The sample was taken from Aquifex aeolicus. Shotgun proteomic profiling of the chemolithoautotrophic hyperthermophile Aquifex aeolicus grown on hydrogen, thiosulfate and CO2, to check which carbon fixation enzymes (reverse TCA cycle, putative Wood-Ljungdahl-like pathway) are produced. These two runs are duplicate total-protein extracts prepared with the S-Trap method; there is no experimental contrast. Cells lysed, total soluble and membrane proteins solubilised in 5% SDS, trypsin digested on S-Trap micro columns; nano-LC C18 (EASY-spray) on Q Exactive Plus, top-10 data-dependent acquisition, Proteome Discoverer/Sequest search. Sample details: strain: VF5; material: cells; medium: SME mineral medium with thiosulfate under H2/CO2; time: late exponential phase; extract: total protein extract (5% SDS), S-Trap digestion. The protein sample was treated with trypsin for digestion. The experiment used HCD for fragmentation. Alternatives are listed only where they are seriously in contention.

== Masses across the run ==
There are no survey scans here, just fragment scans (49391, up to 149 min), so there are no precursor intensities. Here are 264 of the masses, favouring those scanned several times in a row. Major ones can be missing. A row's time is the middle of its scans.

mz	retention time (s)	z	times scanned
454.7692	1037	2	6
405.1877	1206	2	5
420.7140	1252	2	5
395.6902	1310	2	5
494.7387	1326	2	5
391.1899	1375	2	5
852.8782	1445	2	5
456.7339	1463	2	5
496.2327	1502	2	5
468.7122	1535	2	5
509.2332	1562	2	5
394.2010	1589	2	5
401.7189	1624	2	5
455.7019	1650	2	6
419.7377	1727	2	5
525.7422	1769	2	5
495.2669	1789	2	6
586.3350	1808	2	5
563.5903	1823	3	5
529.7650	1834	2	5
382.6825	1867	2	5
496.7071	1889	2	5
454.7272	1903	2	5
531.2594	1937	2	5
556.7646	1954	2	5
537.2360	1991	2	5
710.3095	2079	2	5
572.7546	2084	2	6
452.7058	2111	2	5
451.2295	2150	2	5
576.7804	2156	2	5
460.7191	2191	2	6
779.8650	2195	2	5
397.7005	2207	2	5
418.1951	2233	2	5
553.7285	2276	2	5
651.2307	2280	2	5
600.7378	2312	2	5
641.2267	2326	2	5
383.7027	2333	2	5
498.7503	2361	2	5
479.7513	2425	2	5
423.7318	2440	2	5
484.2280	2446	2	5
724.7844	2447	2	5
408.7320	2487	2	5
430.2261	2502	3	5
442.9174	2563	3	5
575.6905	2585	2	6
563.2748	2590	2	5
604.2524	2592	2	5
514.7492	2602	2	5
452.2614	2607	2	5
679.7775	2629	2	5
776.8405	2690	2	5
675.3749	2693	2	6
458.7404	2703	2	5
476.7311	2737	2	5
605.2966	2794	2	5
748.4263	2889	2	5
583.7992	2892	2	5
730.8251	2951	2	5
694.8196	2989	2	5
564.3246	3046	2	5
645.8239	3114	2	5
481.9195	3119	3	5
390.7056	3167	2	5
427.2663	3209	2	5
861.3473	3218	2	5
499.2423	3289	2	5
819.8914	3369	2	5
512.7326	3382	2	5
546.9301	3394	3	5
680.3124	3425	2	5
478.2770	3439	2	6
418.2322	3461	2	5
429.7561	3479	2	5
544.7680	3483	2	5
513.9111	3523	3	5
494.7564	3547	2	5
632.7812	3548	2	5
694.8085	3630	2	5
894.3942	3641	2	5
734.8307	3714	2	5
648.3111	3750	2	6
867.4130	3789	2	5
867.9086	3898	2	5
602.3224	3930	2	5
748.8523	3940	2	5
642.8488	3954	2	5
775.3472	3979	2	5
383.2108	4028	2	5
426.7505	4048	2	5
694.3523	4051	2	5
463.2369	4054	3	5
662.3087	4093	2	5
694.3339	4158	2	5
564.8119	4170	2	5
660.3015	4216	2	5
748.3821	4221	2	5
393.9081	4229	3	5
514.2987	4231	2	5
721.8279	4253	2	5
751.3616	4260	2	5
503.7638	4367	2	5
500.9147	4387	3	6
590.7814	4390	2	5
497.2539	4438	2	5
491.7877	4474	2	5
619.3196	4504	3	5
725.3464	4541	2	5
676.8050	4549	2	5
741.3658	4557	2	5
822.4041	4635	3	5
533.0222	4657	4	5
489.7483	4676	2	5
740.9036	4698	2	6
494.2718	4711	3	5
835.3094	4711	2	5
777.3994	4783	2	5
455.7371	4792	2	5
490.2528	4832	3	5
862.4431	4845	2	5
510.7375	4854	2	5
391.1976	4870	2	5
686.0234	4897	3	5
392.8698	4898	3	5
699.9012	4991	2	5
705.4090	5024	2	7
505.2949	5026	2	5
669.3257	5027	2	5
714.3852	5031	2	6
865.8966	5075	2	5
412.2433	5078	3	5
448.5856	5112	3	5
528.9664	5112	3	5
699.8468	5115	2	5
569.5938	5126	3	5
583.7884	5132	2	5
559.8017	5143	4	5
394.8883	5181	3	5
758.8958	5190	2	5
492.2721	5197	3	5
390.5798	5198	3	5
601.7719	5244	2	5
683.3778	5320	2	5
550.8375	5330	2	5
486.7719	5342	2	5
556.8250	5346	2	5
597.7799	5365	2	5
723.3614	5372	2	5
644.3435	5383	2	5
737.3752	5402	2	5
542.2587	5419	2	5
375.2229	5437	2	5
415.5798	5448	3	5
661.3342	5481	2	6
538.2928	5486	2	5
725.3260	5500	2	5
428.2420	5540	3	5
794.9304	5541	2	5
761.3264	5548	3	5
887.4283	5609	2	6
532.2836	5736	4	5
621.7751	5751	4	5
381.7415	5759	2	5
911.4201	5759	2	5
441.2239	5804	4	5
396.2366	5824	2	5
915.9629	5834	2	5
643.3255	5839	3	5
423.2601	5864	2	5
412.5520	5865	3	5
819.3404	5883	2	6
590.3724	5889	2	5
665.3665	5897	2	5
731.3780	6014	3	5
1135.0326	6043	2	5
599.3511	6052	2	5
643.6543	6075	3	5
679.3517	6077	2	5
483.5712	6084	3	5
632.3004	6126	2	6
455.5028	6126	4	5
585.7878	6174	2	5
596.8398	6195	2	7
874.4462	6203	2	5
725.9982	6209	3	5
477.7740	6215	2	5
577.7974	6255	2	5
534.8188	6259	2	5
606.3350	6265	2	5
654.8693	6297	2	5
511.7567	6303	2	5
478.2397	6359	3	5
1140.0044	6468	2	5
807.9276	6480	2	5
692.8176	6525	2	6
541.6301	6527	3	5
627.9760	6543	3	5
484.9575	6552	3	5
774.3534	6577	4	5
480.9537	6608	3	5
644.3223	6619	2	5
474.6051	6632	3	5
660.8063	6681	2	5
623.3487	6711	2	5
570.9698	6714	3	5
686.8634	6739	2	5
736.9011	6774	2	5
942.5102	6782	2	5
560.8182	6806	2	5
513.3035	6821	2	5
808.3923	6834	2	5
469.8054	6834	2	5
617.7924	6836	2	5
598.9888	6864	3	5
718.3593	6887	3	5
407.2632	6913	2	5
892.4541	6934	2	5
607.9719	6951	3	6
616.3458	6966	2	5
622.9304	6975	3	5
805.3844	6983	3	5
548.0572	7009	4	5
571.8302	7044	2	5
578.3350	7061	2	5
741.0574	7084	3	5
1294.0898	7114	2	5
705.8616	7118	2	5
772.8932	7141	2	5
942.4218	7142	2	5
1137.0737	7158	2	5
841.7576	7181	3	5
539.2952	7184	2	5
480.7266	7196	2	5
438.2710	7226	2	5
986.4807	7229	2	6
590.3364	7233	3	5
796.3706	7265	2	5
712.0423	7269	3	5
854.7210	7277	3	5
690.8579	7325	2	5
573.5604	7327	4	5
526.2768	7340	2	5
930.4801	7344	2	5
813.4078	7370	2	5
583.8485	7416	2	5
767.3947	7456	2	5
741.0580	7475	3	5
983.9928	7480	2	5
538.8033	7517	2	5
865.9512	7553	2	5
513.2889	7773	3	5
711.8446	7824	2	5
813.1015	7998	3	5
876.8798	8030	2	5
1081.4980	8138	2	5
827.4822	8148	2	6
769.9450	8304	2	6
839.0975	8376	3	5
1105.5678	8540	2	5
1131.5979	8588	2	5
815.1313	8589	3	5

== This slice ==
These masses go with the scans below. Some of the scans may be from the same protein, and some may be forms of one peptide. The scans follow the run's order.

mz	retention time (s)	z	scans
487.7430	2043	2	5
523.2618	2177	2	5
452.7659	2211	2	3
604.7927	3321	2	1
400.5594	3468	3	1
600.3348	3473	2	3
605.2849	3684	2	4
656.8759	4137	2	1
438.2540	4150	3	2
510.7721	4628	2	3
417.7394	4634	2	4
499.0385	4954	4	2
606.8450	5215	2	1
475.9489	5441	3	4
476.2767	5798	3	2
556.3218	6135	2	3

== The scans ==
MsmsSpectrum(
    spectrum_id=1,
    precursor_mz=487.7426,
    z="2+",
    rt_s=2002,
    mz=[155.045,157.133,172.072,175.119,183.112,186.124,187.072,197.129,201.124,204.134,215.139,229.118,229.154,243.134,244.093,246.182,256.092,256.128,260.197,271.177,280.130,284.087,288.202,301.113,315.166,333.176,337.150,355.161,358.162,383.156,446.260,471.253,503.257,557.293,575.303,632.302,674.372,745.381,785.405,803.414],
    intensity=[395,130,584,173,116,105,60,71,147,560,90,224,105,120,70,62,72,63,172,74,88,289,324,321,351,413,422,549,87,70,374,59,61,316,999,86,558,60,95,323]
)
Assigned peaks: y5 = 575.303 | b2 = 172.072 | y2 = 204.134 | y6 = 674.372 | y3 = 333.176 | b2-17 = 155.045 | y4 = 446.260 | y3-18 = 315.166 | y7 = 803.414 | b3 = 301.113 | y5-18 = 557.293 | b3-17 = 284.087 | int(EV) = 229.118 | int(EV-28) = 201.124 | int(EI) = 243.134 | y2-18 = 186.124 | y7-18 = 785.405 | int(EI-28) = 215.139 | int(EVE) = 358.162 | int(NE) = 244.093 | b4-17 = 383.156 | int(EG) = 187.072
Best match: GNEVEIEGK
Confidence: 0.99
Not ruled out: n/a
Source protein: Co-chaperonin GroES (groES, O67942)

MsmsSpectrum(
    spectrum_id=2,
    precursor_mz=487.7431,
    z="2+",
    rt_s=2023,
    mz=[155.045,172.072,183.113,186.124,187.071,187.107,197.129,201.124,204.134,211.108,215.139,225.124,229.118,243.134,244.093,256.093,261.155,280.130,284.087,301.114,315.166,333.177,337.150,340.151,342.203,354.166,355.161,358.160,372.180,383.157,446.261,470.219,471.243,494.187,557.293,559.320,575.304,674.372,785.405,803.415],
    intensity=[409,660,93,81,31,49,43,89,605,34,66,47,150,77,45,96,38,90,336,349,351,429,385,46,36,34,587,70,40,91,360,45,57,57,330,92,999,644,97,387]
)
Same precursor as scan 1 and at about the same time. Recurring here: scan 1's b2, b3, y2, y3, y4, y5, y6 and y7.
Assigned peaks: y5 = 575.304 | b2 = 172.072 | y6 = 674.372 | y2 = 204.134 | y3 = 333.177 | b2-17 = 155.045 | y7 = 803.415 | y4 = 446.261 | y3-18 = 315.166 | b3 = 301.114 | b3-17 = 284.087 | y5-18 = 557.293 | int(EV) = 229.118 | y7-18 = 785.405 | b4-17 = 383.157 | int(EV-28) = 201.124 | y2-18 = 186.124 | int(EI) = 243.134 | int(EVE) = 358.160 | int(EI-28) = 215.139 | int(EVEI) = 471.243 | y2-17 = 187.107 | int(EI-18) = 225.124 | int(EVE-18) = 340.151 | int(NE) = 244.093 | int(EIE) = 372.180 | int(VEI) = 342.203 | int(EIE-18) = 354.166 | int(EV-18) = 211.108 | int(EG) = 187.071
Best match: GNEVEIEGK
Confidence: 0.99
Not ruled out: n/a
Source protein: Co-chaperonin GroES (groES, O67942)

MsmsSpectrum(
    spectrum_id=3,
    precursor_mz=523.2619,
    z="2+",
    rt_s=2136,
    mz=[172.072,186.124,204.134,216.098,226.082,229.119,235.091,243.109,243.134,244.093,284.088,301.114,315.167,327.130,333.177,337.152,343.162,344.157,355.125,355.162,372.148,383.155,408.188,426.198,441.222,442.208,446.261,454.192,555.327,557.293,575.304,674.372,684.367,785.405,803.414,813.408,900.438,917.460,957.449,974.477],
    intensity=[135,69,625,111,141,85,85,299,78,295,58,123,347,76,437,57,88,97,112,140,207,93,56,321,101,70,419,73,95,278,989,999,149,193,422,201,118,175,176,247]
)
Relative to scan 2, this peptide measures about 71.04 Da heavier. Recurring here: that scan's y2, y3, y4, y5, y6 and y7. Moved by the same mass: scan 2's b2 to 243.109 (b3 here), b3 to 372.148 (b4 here).
Assigned peaks: y6 = 674.372 | y5 = 575.304 | y2 = 204.134 | y3 = 333.177 | y7 = 803.414 | y4 = 446.261 | y3-18 = 315.167 | b3 = 243.109 | int(NE) = 244.093 | y5-18 = 557.293 | y9 = 974.477 | b4 = 372.148 | y7-18 = 785.405 | y9-17 = 957.449 | y8 = 917.460 | b3-17 = 226.082 | int(GN) = 172.072 | int(GNE) = 301.114 | y8-17 = 900.438 | b4-17 = 355.125 | int(NE-28) = 216.098 | a4 = 344.157 | int(NEV) = 343.162 | int(EV) = 229.119 | int(EI) = 243.134 | b5-17 = 454.192 | y2-18 = 186.124
Best match: AGNEVEIEGK
Confidence: 0.99
Not ruled out: n/a
Source protein: Co-chaperonin GroES (groES, O67942)

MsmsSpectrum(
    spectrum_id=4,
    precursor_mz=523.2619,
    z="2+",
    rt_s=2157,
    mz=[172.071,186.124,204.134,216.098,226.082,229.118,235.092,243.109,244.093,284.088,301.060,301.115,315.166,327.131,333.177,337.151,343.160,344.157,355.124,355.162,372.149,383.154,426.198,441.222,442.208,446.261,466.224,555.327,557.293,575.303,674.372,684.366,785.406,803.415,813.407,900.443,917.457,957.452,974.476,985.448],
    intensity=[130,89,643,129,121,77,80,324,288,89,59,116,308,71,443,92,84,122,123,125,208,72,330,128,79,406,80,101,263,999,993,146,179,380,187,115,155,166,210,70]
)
The same precursor as scan 3 and at about the same time. Recurring here: scan 3's y2, y3, y4, y5, y6, y7, y8 and y9.
Assigned peaks: y5 = 575.303 | y6 = 674.372 | y2 = 204.134 | y3 = 333.177 | y4 = 446.261 | y7 = 803.415 | b3 = 243.109 | y3-18 = 315.166 | int(NE) = 244.093 | y5-18 = 557.293 | y9 = 974.476 | b4 = 372.149 | y7-18 = 785.406 | y9-17 = 957.452 | y8 = 917.457 | int(GN) = 172.071 | int(NE-28) = 216.098 | b4-17 = 355.124 | a4 = 344.157 | b3-17 = 226.082 | int(GNE) = 301.115 | y2-18 = 186.124 | int(NEV) = 343.160 | int(EV) = 229.118
Best match: AGNEVEIEGK
Confidence: 0.99
Not ruled out: n/a
Source protein: Co-chaperonin GroES (groES, O67942)

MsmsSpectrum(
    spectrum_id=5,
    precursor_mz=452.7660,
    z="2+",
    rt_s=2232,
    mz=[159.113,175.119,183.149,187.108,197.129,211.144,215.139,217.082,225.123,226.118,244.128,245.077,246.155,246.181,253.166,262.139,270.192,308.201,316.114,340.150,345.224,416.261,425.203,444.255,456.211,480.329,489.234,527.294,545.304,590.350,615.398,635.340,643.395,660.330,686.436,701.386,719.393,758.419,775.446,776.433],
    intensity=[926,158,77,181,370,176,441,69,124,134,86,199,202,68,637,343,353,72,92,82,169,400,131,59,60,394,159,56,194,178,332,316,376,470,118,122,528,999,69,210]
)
Assigned peaks: b6 = 758.419 | b2-17 = 253.166 | b4 = 480.329 | b5 = 643.395 | b2 = 270.192 | y2 = 262.139 | a5 = 615.398 | y5 = 635.340 | int(PLYD) = 489.234 | y3 = 425.203 | y2-18 = 244.128 | parent-17(2+) = 444.255
Best match: LRPLYDK
Confidence: 0.95
Not ruled out: n/a
Source protein: Co-chaperonin GroES (groES, O67942)
Probable co-eluting peptide: EIDEAVAR (2+), giving y1 = 175.119 | y2 = 246.155 | y3 = 345.224 | y4 = 416.261 | y5 = 545.304 | y6 = 660.330

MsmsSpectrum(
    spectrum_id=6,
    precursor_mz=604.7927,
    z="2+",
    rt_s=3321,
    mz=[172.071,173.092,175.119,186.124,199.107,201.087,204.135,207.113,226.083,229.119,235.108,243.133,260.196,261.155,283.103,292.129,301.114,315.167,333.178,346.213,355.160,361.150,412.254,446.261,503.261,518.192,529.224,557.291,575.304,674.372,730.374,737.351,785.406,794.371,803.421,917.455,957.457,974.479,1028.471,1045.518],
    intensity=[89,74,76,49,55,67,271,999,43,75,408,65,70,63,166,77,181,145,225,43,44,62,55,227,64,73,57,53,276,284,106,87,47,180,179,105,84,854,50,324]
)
Relative to scan 3, this peptide measures about 163.06 Da heavier. Recurring here: that scan's y2, y3, y4, y5, y6, y7, y8 and y9.
Assigned peaks: a2 = 207.113 | y9 = 974.479 | b2 = 235.108 | y10 = 1045.518 | y6 = 674.372 | y5 = 575.304 | y2 = 204.135 | y4 = 446.261 | y3 = 333.178 | int(GNE) = 301.114 | y7 = 803.421 | int(GNE-18) = 283.103 | y3-18 = 315.167 | y8 = 917.455 | int(GN) = 172.071 | y9-17 = 957.457 | b3 = 292.129 | int(EV) = 229.119 | b5-17 = 518.192 | int(EI) = 243.133 | y5-18 = 557.291 | y2-18 = 186.124 | y7-18 = 785.406
Best match: YAGNEVEIEGK
Confidence: 0.99
Not ruled out: n/a
Source protein: Co-chaperonin GroES (groES, O67942)

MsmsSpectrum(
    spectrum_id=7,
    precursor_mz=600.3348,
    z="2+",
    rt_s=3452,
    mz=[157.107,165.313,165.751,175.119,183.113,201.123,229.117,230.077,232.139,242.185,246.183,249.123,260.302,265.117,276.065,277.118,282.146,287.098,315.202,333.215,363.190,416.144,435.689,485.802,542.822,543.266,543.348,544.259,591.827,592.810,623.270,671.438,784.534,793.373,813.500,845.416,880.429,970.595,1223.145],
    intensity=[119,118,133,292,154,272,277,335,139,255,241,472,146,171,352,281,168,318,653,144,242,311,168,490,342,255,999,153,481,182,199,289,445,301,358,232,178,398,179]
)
Assigned peaks: y5 = 543.348 | y3-18 = 315.202 | y9(2+) = 485.802 | parent-17(2+) = 591.827 | y7 = 784.534 | y9 = 970.595 | y10(2+) = 542.822 | b2 = 230.077 | b3 = 287.098 | b4 = 416.144 | y6 = 671.438 | int(LS) = 201.123 | int(LK) = 242.185 | y2 = 246.183 | int(LS-18) = 183.113 | y3 = 333.215
Best match: DNGELKPLSVK
Confidence: 0.99
Not ruled out: n/a
Source protein: Co-chaperonin GroES (groES, O67942)

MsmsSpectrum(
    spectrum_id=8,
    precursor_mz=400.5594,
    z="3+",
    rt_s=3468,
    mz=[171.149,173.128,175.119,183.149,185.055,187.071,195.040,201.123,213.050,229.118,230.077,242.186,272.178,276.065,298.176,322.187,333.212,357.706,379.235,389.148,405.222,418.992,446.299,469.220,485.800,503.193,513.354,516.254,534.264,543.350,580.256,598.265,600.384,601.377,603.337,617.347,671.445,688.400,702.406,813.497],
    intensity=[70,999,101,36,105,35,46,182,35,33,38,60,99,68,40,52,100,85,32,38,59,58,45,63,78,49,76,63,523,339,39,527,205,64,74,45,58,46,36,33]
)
Same neutral mass as scan 7, in a different charge state and at about the same time. Shared peaks include that scan's b2, y3, y5, y6 and y9(2+).
Assigned peaks: y5 = 543.350 | y3 = 333.212 | y5(2+) = 272.178 | y9(2+) = 485.800 | y6 = 671.445 | y4 = 446.299 | b2 = 230.077 | b2-17 = 213.050
Best match: DNGELKPLSVK
Confidence: 0.99
Not ruled out: n/a
Source protein: Co-chaperonin GroES (groES, O67942)

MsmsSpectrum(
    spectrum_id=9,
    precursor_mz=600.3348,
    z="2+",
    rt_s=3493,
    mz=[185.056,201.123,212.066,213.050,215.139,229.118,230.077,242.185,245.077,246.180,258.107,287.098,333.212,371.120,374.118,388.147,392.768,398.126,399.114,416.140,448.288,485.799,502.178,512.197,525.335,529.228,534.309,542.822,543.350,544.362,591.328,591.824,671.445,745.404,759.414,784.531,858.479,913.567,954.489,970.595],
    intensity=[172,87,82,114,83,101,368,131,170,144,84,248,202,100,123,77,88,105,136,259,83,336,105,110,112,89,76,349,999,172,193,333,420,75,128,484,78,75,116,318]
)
Same precursor as scan 7. Shared peaks include scan 7's y2, y3, y5, y6, y7, y9, y9(2+) and y10(2+).
Assigned peaks: y5 = 543.350 | y7 = 784.531 | y6 = 671.445 | b2 = 230.077 | y10(2+) = 542.822 | y9(2+) = 485.799 | parent-17(2+) = 591.824 | y9 = 970.595 | b4 = 416.140 | b3 = 287.098 | y3 = 333.212 | parent-18(2+) = 591.328 | y2 = 246.180 | b4-17 = 399.114 | int(LK) = 242.185 | b9 = 954.489 | b2-17 = 213.050 | y5-18 = 525.335 | b5-17 = 512.197 | b4-18 = 398.126 | b5 = 529.228 | y7(2+) = 392.768 | int(LS) = 201.123 | y8-18(2+) = 448.288 | b2-18 = 212.066 | a4 = 388.147 | y10-17(2+) = 534.309 | y8 = 913.567
Best match: DNGELKPLSVK
Confidence: 0.99
Not ruled out: n/a
Source protein: Co-chaperonin GroES (groES, O67942)

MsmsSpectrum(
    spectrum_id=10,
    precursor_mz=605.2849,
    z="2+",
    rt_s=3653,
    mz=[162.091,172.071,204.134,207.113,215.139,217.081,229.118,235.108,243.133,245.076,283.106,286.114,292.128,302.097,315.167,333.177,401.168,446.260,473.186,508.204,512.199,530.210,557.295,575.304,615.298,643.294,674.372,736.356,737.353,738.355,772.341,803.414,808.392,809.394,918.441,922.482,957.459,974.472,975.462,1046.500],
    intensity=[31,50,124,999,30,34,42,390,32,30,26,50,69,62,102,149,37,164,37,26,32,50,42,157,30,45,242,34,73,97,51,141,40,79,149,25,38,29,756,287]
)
Relative to scan 6, this peptide measures about 0.98 Da heavier. Recurring here: that scan's b2, b3, y2, y3, y4, y5, y6 and y7. Moved by the same mass: that scan's y8 to 918.441, y9 to 975.462, y10 to 1046.500.
Assigned peaks: a2 = 207.113 | y9 = 975.462 | b2 = 235.108 | y10 = 1046.500 | y6 = 674.372 | y4 = 446.260 | y5 = 575.304 | y3 = 333.177 | y8 = 918.441 | y7 = 803.414 | y2 = 204.134 | y3-18 = 315.167 | b3 = 292.128 | int(GN[Deamidated]E) = 302.097 | y5-18 = 557.295 | int(EV) = 229.118 | y9-18 = 957.459 | int(N[Deamidated]EVE) = 473.186 | int(GN[Deamidated]EV) = 401.168 | int(N[Deamidated]E-28) = 217.081 | int(EI) = 243.133 | int(EI-28) = 215.139 | int(N[Deamidated]E) = 245.076
Best match: YAGN[Deamidated]EVEIEGK
Confidence: 0.99
Not ruled out: n/a
Source protein: Co-chaperonin GroES (groES, O67942)

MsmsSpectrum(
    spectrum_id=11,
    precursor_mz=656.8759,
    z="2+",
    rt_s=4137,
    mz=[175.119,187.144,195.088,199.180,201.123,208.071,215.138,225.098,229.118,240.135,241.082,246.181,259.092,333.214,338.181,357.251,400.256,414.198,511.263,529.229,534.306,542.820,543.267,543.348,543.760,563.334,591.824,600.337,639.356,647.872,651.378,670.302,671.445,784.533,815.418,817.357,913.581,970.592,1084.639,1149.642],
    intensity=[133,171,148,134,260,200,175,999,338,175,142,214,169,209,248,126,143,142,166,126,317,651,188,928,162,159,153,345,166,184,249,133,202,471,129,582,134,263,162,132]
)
Compared with scan 8, the neutral mass is about 113.08 Da heavier. Recurring here: scan 8's y3, y5 and y6.
Assigned peaks: y5 = 543.348 | y10(2+) = 542.820 | y7 = 784.533 | y11(2+) = 600.337 | b2 = 229.118 | y10-17(2+) = 534.306 | y9 = 970.592 | a2 = 201.123 | y2 = 246.181 | y3 = 333.214 | y6 = 671.445 | parent-18(2+) = 647.872 | y10 = 1084.639 | y11-17(2+) = 591.824 | int(NGEL) = 414.198 | y8 = 913.581 | b5 = 529.229
Best match: LDNGELKPLSVK
Confidence: 0.99
Not ruled out: n/a
Source protein: Co-chaperonin GroES (groES, O67942)

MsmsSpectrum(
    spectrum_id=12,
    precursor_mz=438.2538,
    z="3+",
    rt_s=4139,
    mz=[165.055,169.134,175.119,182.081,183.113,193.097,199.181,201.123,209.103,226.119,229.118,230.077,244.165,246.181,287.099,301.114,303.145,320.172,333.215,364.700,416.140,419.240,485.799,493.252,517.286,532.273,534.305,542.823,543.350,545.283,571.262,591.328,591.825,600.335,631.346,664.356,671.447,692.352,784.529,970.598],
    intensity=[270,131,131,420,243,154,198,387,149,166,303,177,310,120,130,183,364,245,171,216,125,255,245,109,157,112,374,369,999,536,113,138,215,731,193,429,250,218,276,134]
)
Same neutral mass as scan 11, at another charge and at about the same time. Recurring here: scan 11's y2, y3, y5, y6, y7, y9, y10(2+) and y11(2+).
Assigned peaks: y5 = 543.350 | y11(2+) = 600.335 | a2 = 201.123 | y10-17(2+) = 534.305 | y10(2+) = 542.823 | b2 = 229.118 | y7 = 784.529 | y6 = 671.447 | y9(2+) = 485.799 | y11-17(2+) = 591.825 | int(NGE) = 301.114 | int(DN) = 230.077 | y3 = 333.215 | y11-18(2+) = 591.328 | y9 = 970.598 | int(DNG) = 287.099 | int(DNGE) = 416.140 | y2 = 246.181
Best match: LDNGELKPLSVK
Confidence: 0.99
Not ruled out: n/a
Source protein: Co-chaperonin GroES (groES, O67942)

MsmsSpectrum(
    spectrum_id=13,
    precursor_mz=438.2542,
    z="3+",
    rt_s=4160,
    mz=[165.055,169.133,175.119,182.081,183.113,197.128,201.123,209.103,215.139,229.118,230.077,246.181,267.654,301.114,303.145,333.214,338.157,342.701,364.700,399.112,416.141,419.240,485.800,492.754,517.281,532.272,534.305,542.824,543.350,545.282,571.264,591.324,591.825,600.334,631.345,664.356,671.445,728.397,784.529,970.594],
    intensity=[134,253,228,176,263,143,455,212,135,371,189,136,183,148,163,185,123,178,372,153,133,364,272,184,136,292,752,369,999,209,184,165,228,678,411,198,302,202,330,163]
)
The same precursor as scan 12 and at about the same time. The peaks in common include scan 12's y3, y5, y6, y7, y9, y9(2+), y10(2+) and y11(2+).
Assigned peaks: y5 = 543.350 | y10-17(2+) = 534.305 | y11(2+) = 600.334 | a2 = 201.123 | b2 = 229.118 | y10(2+) = 542.824 | y7 = 784.529 | y6 = 671.445 | y9(2+) = 485.800 | y11-17(2+) = 591.825 | int(DN) = 230.077 | y3 = 333.214 | y11-18(2+) = 591.324 | y9 = 970.594 | int(NGE) = 301.114 | y2 = 246.181 | y4-17(2+) = 215.139 | int(DNGE) = 416.141
Best match: LDNGELKPLSVK
Confidence: 0.99
Not ruled out: n/a
Source protein: Co-chaperonin GroES (groES, O67942)

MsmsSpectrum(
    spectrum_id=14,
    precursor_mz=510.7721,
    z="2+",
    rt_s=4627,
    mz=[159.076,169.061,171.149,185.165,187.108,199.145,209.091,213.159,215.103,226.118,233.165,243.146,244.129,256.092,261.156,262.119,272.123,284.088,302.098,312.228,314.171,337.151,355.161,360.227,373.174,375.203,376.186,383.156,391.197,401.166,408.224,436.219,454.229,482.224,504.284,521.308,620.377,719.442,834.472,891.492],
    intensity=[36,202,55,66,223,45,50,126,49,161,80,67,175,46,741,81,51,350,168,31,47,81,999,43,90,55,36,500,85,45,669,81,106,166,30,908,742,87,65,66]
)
Assigned peaks: y4 = 521.308 | y5 = 620.377 | y2 = 261.156 | y3 = 408.224 | b4-18 = 383.156 | b3-18 = 284.088 | int(DV-28) = 187.108 | b2-18 = 169.061 | y2-17 = 244.129 | b3 = 302.098 | b5-18 = 482.224 | int(VL) = 213.159 | a4 = 373.174 | y6 = 719.442 | y3-17 = 391.197 | int(FN) = 262.119 | y2-18 = 243.146 | y8 = 891.492 | int(VL-28) = 185.165 | y7 = 834.472 | int(VV-28) = 171.149 | int(LFN) = 375.203 | int(GDV) = 272.123 | int(DV) = 215.103 | int(DVV) = 314.171 | int(VV) = 199.145 | b4 = 401.166 | y6(2+) = 360.227 | a2 = 159.076 | int(VVL) = 312.228 | y4-17 = 504.284
Best match: EGDVVLFNK
Confidence: 0.99
Not ruled out: n/a
Source protein: Co-chaperonin GroES (groES, O67942)

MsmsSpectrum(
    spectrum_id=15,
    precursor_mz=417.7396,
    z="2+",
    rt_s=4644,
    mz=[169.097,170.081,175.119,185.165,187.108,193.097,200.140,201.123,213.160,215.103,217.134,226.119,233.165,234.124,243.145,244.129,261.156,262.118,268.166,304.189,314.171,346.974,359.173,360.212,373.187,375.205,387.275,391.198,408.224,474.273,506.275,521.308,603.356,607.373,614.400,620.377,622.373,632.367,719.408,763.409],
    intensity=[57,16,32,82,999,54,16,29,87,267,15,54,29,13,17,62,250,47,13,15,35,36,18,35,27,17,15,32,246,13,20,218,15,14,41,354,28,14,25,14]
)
Relative to scan 14, this peptide measures about 186.07 Da lighter. Shared peaks include scan 14's y2, y3, y4 and y5. Moved by the same mass: scan 14's b4 to 215.103 (b2 here).
Assigned peaks: a2 = 187.108 | y5 = 620.377 | b2 = 215.103 | y2 = 261.156 | y3 = 408.224 | y4 = 521.308 | int(VL) = 213.160 | int(VL-28) = 185.165 | y2-17 = 244.129 | int(FN) = 262.118 | b3 = 314.171 | y3-17 = 391.198 | y2-18 = 243.145 | int(LFN) = 375.205 | y5-17 = 603.356 | int(FN-28) = 234.124 | int(VLFN) = 474.273
Best match: DVVLFNK
Confidence: 0.95
Not ruled out: n/a
Source protein: Co-chaperonin GroES (groES, O67942)

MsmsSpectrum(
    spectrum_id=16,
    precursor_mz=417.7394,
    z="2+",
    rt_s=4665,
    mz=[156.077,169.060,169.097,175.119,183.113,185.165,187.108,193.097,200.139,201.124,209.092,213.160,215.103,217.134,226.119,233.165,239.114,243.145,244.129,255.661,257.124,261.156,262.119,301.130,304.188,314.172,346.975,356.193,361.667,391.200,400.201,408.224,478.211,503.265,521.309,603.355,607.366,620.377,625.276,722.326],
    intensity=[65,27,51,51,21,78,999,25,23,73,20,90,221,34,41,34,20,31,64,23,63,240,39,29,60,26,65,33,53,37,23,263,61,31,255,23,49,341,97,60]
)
Same precursor as scan 15 and at about the same time. Recurring here: scan 15's b2, b3, y2, y3, y4 and y5.
Assigned peaks: a2 = 187.108 | y5 = 620.377 | y3 = 408.224 | y4 = 521.309 | y2 = 261.156 | b2 = 215.103 | int(VL) = 213.160 | int(VL-28) = 185.165 | y2-17 = 244.129 | int(FN) = 262.119 | y3-17 = 391.200 | y2-18 = 243.145 | b3 = 314.172 | y5-17 = 603.355
Best match: DVVLFNK
Confidence: 0.95
Not ruled out: n/a
Source protein: Co-chaperonin GroES (groES, O67942)

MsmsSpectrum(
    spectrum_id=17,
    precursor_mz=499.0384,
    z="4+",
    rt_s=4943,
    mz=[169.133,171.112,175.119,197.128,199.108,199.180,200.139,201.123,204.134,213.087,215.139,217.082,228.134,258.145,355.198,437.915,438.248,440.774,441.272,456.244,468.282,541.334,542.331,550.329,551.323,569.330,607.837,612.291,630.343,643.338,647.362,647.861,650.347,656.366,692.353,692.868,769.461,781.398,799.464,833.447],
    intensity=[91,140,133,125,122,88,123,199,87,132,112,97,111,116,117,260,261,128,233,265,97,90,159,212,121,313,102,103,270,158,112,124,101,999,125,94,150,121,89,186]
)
Assigned peaks: y12(2+) = 656.366 | b6 = 569.330 | b5 = 456.244 | y12(3+) M+1 = 438.248 | y12(3+) = 437.915 | y10(2+) = 550.329 | y5 = 542.331 | y14(2+) = 769.461 | a2 = 171.112 | int(PD) = 213.087 | y12-17(2+) = 647.861 | int(AK) = 200.139 | b2 = 199.108 | b6-18 = 551.323 | int(EKP) = 355.198 | a3 = 258.145 | y12-18(2+) = 647.362 | y11(2+) = 607.837 | int(PSGII) = 468.282 | int(DT) = 217.082 | a6 = 541.334 | y7 = 799.464 | y2 = 204.134
Best match: TPSGIIIPDTAKEKPQLGK
Confidence: 0.99
Not ruled out: n/a
Source protein: Co-chaperonin GroES (groES, O67942)

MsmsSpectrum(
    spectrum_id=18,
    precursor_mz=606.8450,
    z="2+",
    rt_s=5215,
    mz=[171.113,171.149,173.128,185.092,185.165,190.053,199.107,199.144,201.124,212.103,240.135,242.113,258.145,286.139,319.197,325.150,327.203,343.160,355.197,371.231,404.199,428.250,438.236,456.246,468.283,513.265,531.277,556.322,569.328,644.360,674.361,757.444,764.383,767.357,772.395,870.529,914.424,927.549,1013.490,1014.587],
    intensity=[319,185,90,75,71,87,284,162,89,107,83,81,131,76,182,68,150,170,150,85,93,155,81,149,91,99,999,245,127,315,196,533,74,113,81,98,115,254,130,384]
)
Against scan 17, this peptide measures about 780.45 Da lighter. The peaks in common include that scan's b2, b5 and b6.
Assigned peaks: y5 = 531.277 | y7 = 757.444 | y10 = 1014.587 | a2 = 171.113 | y6 = 644.360 | b2 = 199.107 | y9 = 927.549 | y11(2+) = 556.322 | y3 = 319.197 | b4 = 343.160 | a5 = 428.250 | int(PSGI) = 355.197 | b5 = 456.246 | a3 = 258.145 | b6 = 569.328 | y5-18 = 513.265 | y8 = 870.529 | int(PSGII) = 468.283 | y2-17 = 201.124 | int(SGII) = 371.231 | int(PSG) = 242.113 | b5-18 = 438.236 | b3 = 286.139 | int(PS) = 185.092 | b4-18 = 325.150
Best match: TPSGIIIPDTAK
Confidence: 0.99
Not ruled out: n/a
Source protein: Co-chaperonin GroES (groES, O67942)

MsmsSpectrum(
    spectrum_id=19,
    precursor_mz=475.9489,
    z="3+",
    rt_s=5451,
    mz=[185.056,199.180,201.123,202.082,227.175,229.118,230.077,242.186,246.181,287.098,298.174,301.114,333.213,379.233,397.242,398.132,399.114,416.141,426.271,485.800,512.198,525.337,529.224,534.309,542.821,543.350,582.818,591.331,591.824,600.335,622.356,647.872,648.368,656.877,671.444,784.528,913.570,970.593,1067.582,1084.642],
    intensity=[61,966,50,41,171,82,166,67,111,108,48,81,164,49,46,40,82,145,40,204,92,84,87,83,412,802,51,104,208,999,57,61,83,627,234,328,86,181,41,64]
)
Against scan 13, the neutral mass is about 113.08 Da heavier. Shared peaks include scan 13's y3, y5, y6, y7, y9, y9(2+), y10(2+) and y11(2+).
Assigned peaks: y11(2+) = 600.335 | a2 = 199.180 | y5 = 543.350 | y12(2+) = 656.877 | y10(2+) = 542.821 | y7 = 784.528 | y6 = 671.444 | y11-17(2+) = 591.824 | y9(2+) = 485.800 | y9 = 970.593 | b2 = 227.175 | int(DN) = 230.077 | y3 = 333.213 | int(DNGE) = 416.141 | y2 = 246.181 | int(DNG) = 287.098 | y11-18(2+) = 591.331 | y8 = 913.570 | y5-18 = 525.337 | y10-17(2+) = 534.309 | y12-17(2+) = 648.368 | int(LD) = 229.118 | int(NGE) = 301.114 | int(LK) = 242.186 | y10 = 1084.642 | y12-18(2+) = 647.872 | int(LS) = 201.123 | int(PLS) = 298.174 | int(PLSV) = 397.242 | int(DN-28) = 202.082 | int(KPLS) = 426.271
Best match: LLDNGELKPLSVK
Confidence: 0.99
Not ruled out: n/a
Source protein: Co-chaperonin GroES (groES, O67942)

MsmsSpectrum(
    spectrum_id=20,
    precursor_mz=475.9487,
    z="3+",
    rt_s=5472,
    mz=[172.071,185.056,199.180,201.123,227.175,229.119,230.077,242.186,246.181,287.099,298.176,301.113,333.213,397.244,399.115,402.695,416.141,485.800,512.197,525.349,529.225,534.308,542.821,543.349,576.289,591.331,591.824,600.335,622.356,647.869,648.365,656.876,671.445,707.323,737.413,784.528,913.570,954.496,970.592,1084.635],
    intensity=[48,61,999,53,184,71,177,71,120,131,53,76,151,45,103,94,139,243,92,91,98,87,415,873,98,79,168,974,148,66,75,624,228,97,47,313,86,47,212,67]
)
Same precursor as scan 19 and at about the same time. Recurring here: that scan's y7, y8, y9, y9(2+), y10, y10(2+), y11(2+) and y12(2+).
Assigned peaks: a2 = 199.180 | y11(2+) = 600.335 | y5 = 543.349 | y12(2+) = 656.876 | y10(2+) = 542.821 | y7 = 784.528 | y9(2+) = 485.800 | y6 = 671.445 | y9 = 970.592 | b2 = 227.175 | int(DN) = 230.077 | y11-17(2+) = 591.824 | y3 = 333.213 | int(DNGE) = 416.141 | int(DNG) = 287.099 | y2 = 246.181 | y10-17(2+) = 534.308 | y8 = 913.570 | y11-18(2+) = 591.331 | int(NGE) = 301.113 | y12-17(2+) = 648.365 | int(LK) = 242.186 | int(LD) = 229.119 | y10 = 1084.635 | y12-18(2+) = 647.869 | int(PLS) = 298.176 | int(LS) = 201.123 | int(NG) = 172.071 | int(PLSV) = 397.244
Best match: LLDNGELKPLSVK
Confidence: 0.99
Not ruled out: n/a
Source protein: Co-chaperonin GroES (groES, O67942)

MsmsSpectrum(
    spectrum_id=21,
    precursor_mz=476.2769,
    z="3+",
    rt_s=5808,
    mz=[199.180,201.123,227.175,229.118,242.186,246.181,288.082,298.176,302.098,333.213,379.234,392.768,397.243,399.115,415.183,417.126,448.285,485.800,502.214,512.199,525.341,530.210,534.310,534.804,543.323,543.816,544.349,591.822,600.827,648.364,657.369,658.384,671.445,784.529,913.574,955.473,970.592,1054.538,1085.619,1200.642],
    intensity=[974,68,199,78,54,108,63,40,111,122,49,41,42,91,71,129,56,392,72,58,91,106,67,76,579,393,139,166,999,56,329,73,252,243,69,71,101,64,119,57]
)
Relative to scan 19, the neutral mass is about 0.98 Da heavier. The peaks in common include that scan's b2, y2, y3, y6, y7, y8, y9 and y9(2+). Moved by the same mass, divided by the ion's charge: scan 19's y10 to 1085.619, y11(2+) to 600.827, y12(2+) to 657.369.
Assigned peaks: y11(2+) = 600.827 | a2 = 199.180 | y9(2+) = 485.800 | y12(2+) = 657.369 | y6 = 671.445 | y7 = 784.529 | b2 = 227.175 | y11-18(2+) = 591.822 | int(DN[Deamidated]GE) = 417.126 | y3 = 333.213 | y10 = 1085.619 | int(N[Deamidated]GE) = 302.098 | y2 = 246.181 | y9 = 970.592 | y5-18 = 525.341 | int(LD) = 229.118 | y10-17(2+) = 534.804 | int(N[Deamidated]GEL) = 415.183 | y8 = 913.574 | int(LS) = 201.123 | y10-18(2+) = 534.310 | int(DN[Deamidated]G) = 288.082 | y11 = 1200.642 | y8-18(2+) = 448.285 | y12-18(2+) = 648.364 | int(LK) = 242.186 | int(PLSV) = 397.243 | y7(2+) = 392.768 | int(PLS) = 298.176
Best match: LLDN[Deamidated]GELKPLSVK
Confidence: 0.99
Not ruled out: n/a
Source protein: Co-chaperonin GroES (groES, O67942)

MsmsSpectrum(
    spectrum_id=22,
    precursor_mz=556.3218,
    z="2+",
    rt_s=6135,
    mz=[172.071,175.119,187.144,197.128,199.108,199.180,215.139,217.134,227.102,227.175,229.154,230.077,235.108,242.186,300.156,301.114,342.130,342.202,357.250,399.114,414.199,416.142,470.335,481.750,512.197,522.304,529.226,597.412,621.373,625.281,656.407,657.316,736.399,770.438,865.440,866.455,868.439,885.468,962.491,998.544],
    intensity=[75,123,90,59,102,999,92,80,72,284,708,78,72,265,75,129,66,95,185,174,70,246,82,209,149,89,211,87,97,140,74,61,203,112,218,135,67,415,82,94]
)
Compared with scan 20, the neutral mass is about 314.20 Da lighter. The peaks in common include scan 20's b2. Shifted by that mass: that scan's y5 to 229.154 (y2 here), y6 to 357.250 (y3 here), y7 to 470.335 (y4 here), y10 to 770.438 (y7 here).
Assigned peaks: a2 = 199.180 | y2 = 229.154 | y8 = 885.468 | b2 = 227.175 | int(LK) = 242.186 | int(DNGE) = 416.142 | y3 = 357.250 | b6-17 = 625.281 | b8-17 = 866.455 | int(NGE) = 301.114 | y7 = 770.438 | b3 = 342.202 | y9 = 998.544 | y4 = 470.335 | int(DN) = 230.077 | int(NG) = 172.071 | int(GEL) = 300.156 | int(NGEL) = 414.199 | y8-17 = 868.439
Best match: LLDNGELKPL
Confidence: 0.99
Not ruled out: n/a
Source protein: Co-chaperonin GroES (groES, O67942)

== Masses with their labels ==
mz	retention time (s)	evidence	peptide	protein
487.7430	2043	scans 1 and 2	GNEVEIEGK	groES
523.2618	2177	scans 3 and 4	AGNEVEIEGK	groES
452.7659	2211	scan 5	LRPLYDK	groES
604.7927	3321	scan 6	YAGNEVEIEGK	groES
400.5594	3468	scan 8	DNGELKPLSVK	groES
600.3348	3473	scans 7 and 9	DNGELKPLSVK	groES
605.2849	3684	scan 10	YAGN[Deamidated]EVEIEGK	groES
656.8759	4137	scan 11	LDNGELKPLSVK	groES
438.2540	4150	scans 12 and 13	LDNGELKPLSVK	groES
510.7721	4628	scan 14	EGDVVLFNK	groES
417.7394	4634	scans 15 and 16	DVVLFNK	groES
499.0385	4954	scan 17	TPSGIIIPDTAKEKPQLGK	groES
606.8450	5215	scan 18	TPSGIIIPDTAK	groES
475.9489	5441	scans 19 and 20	LLDNGELKPLSVK	groES
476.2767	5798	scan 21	LLDN[Deamidated]GELKPLSVK	groES
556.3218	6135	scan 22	LLDNGELKPL	groES

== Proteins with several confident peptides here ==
- Scans 1, 2, 3, 4, 5, 6, 7, 8, 9, 10, 11, 12, 13, 14, 15, 16, 17, 18, 19, 20, 21 and 22: 12 peptides of Co-chaperonin GroES (groES, O67942). These scans cover residues 3-9, 22-40 and 49-81 of its 122 residues.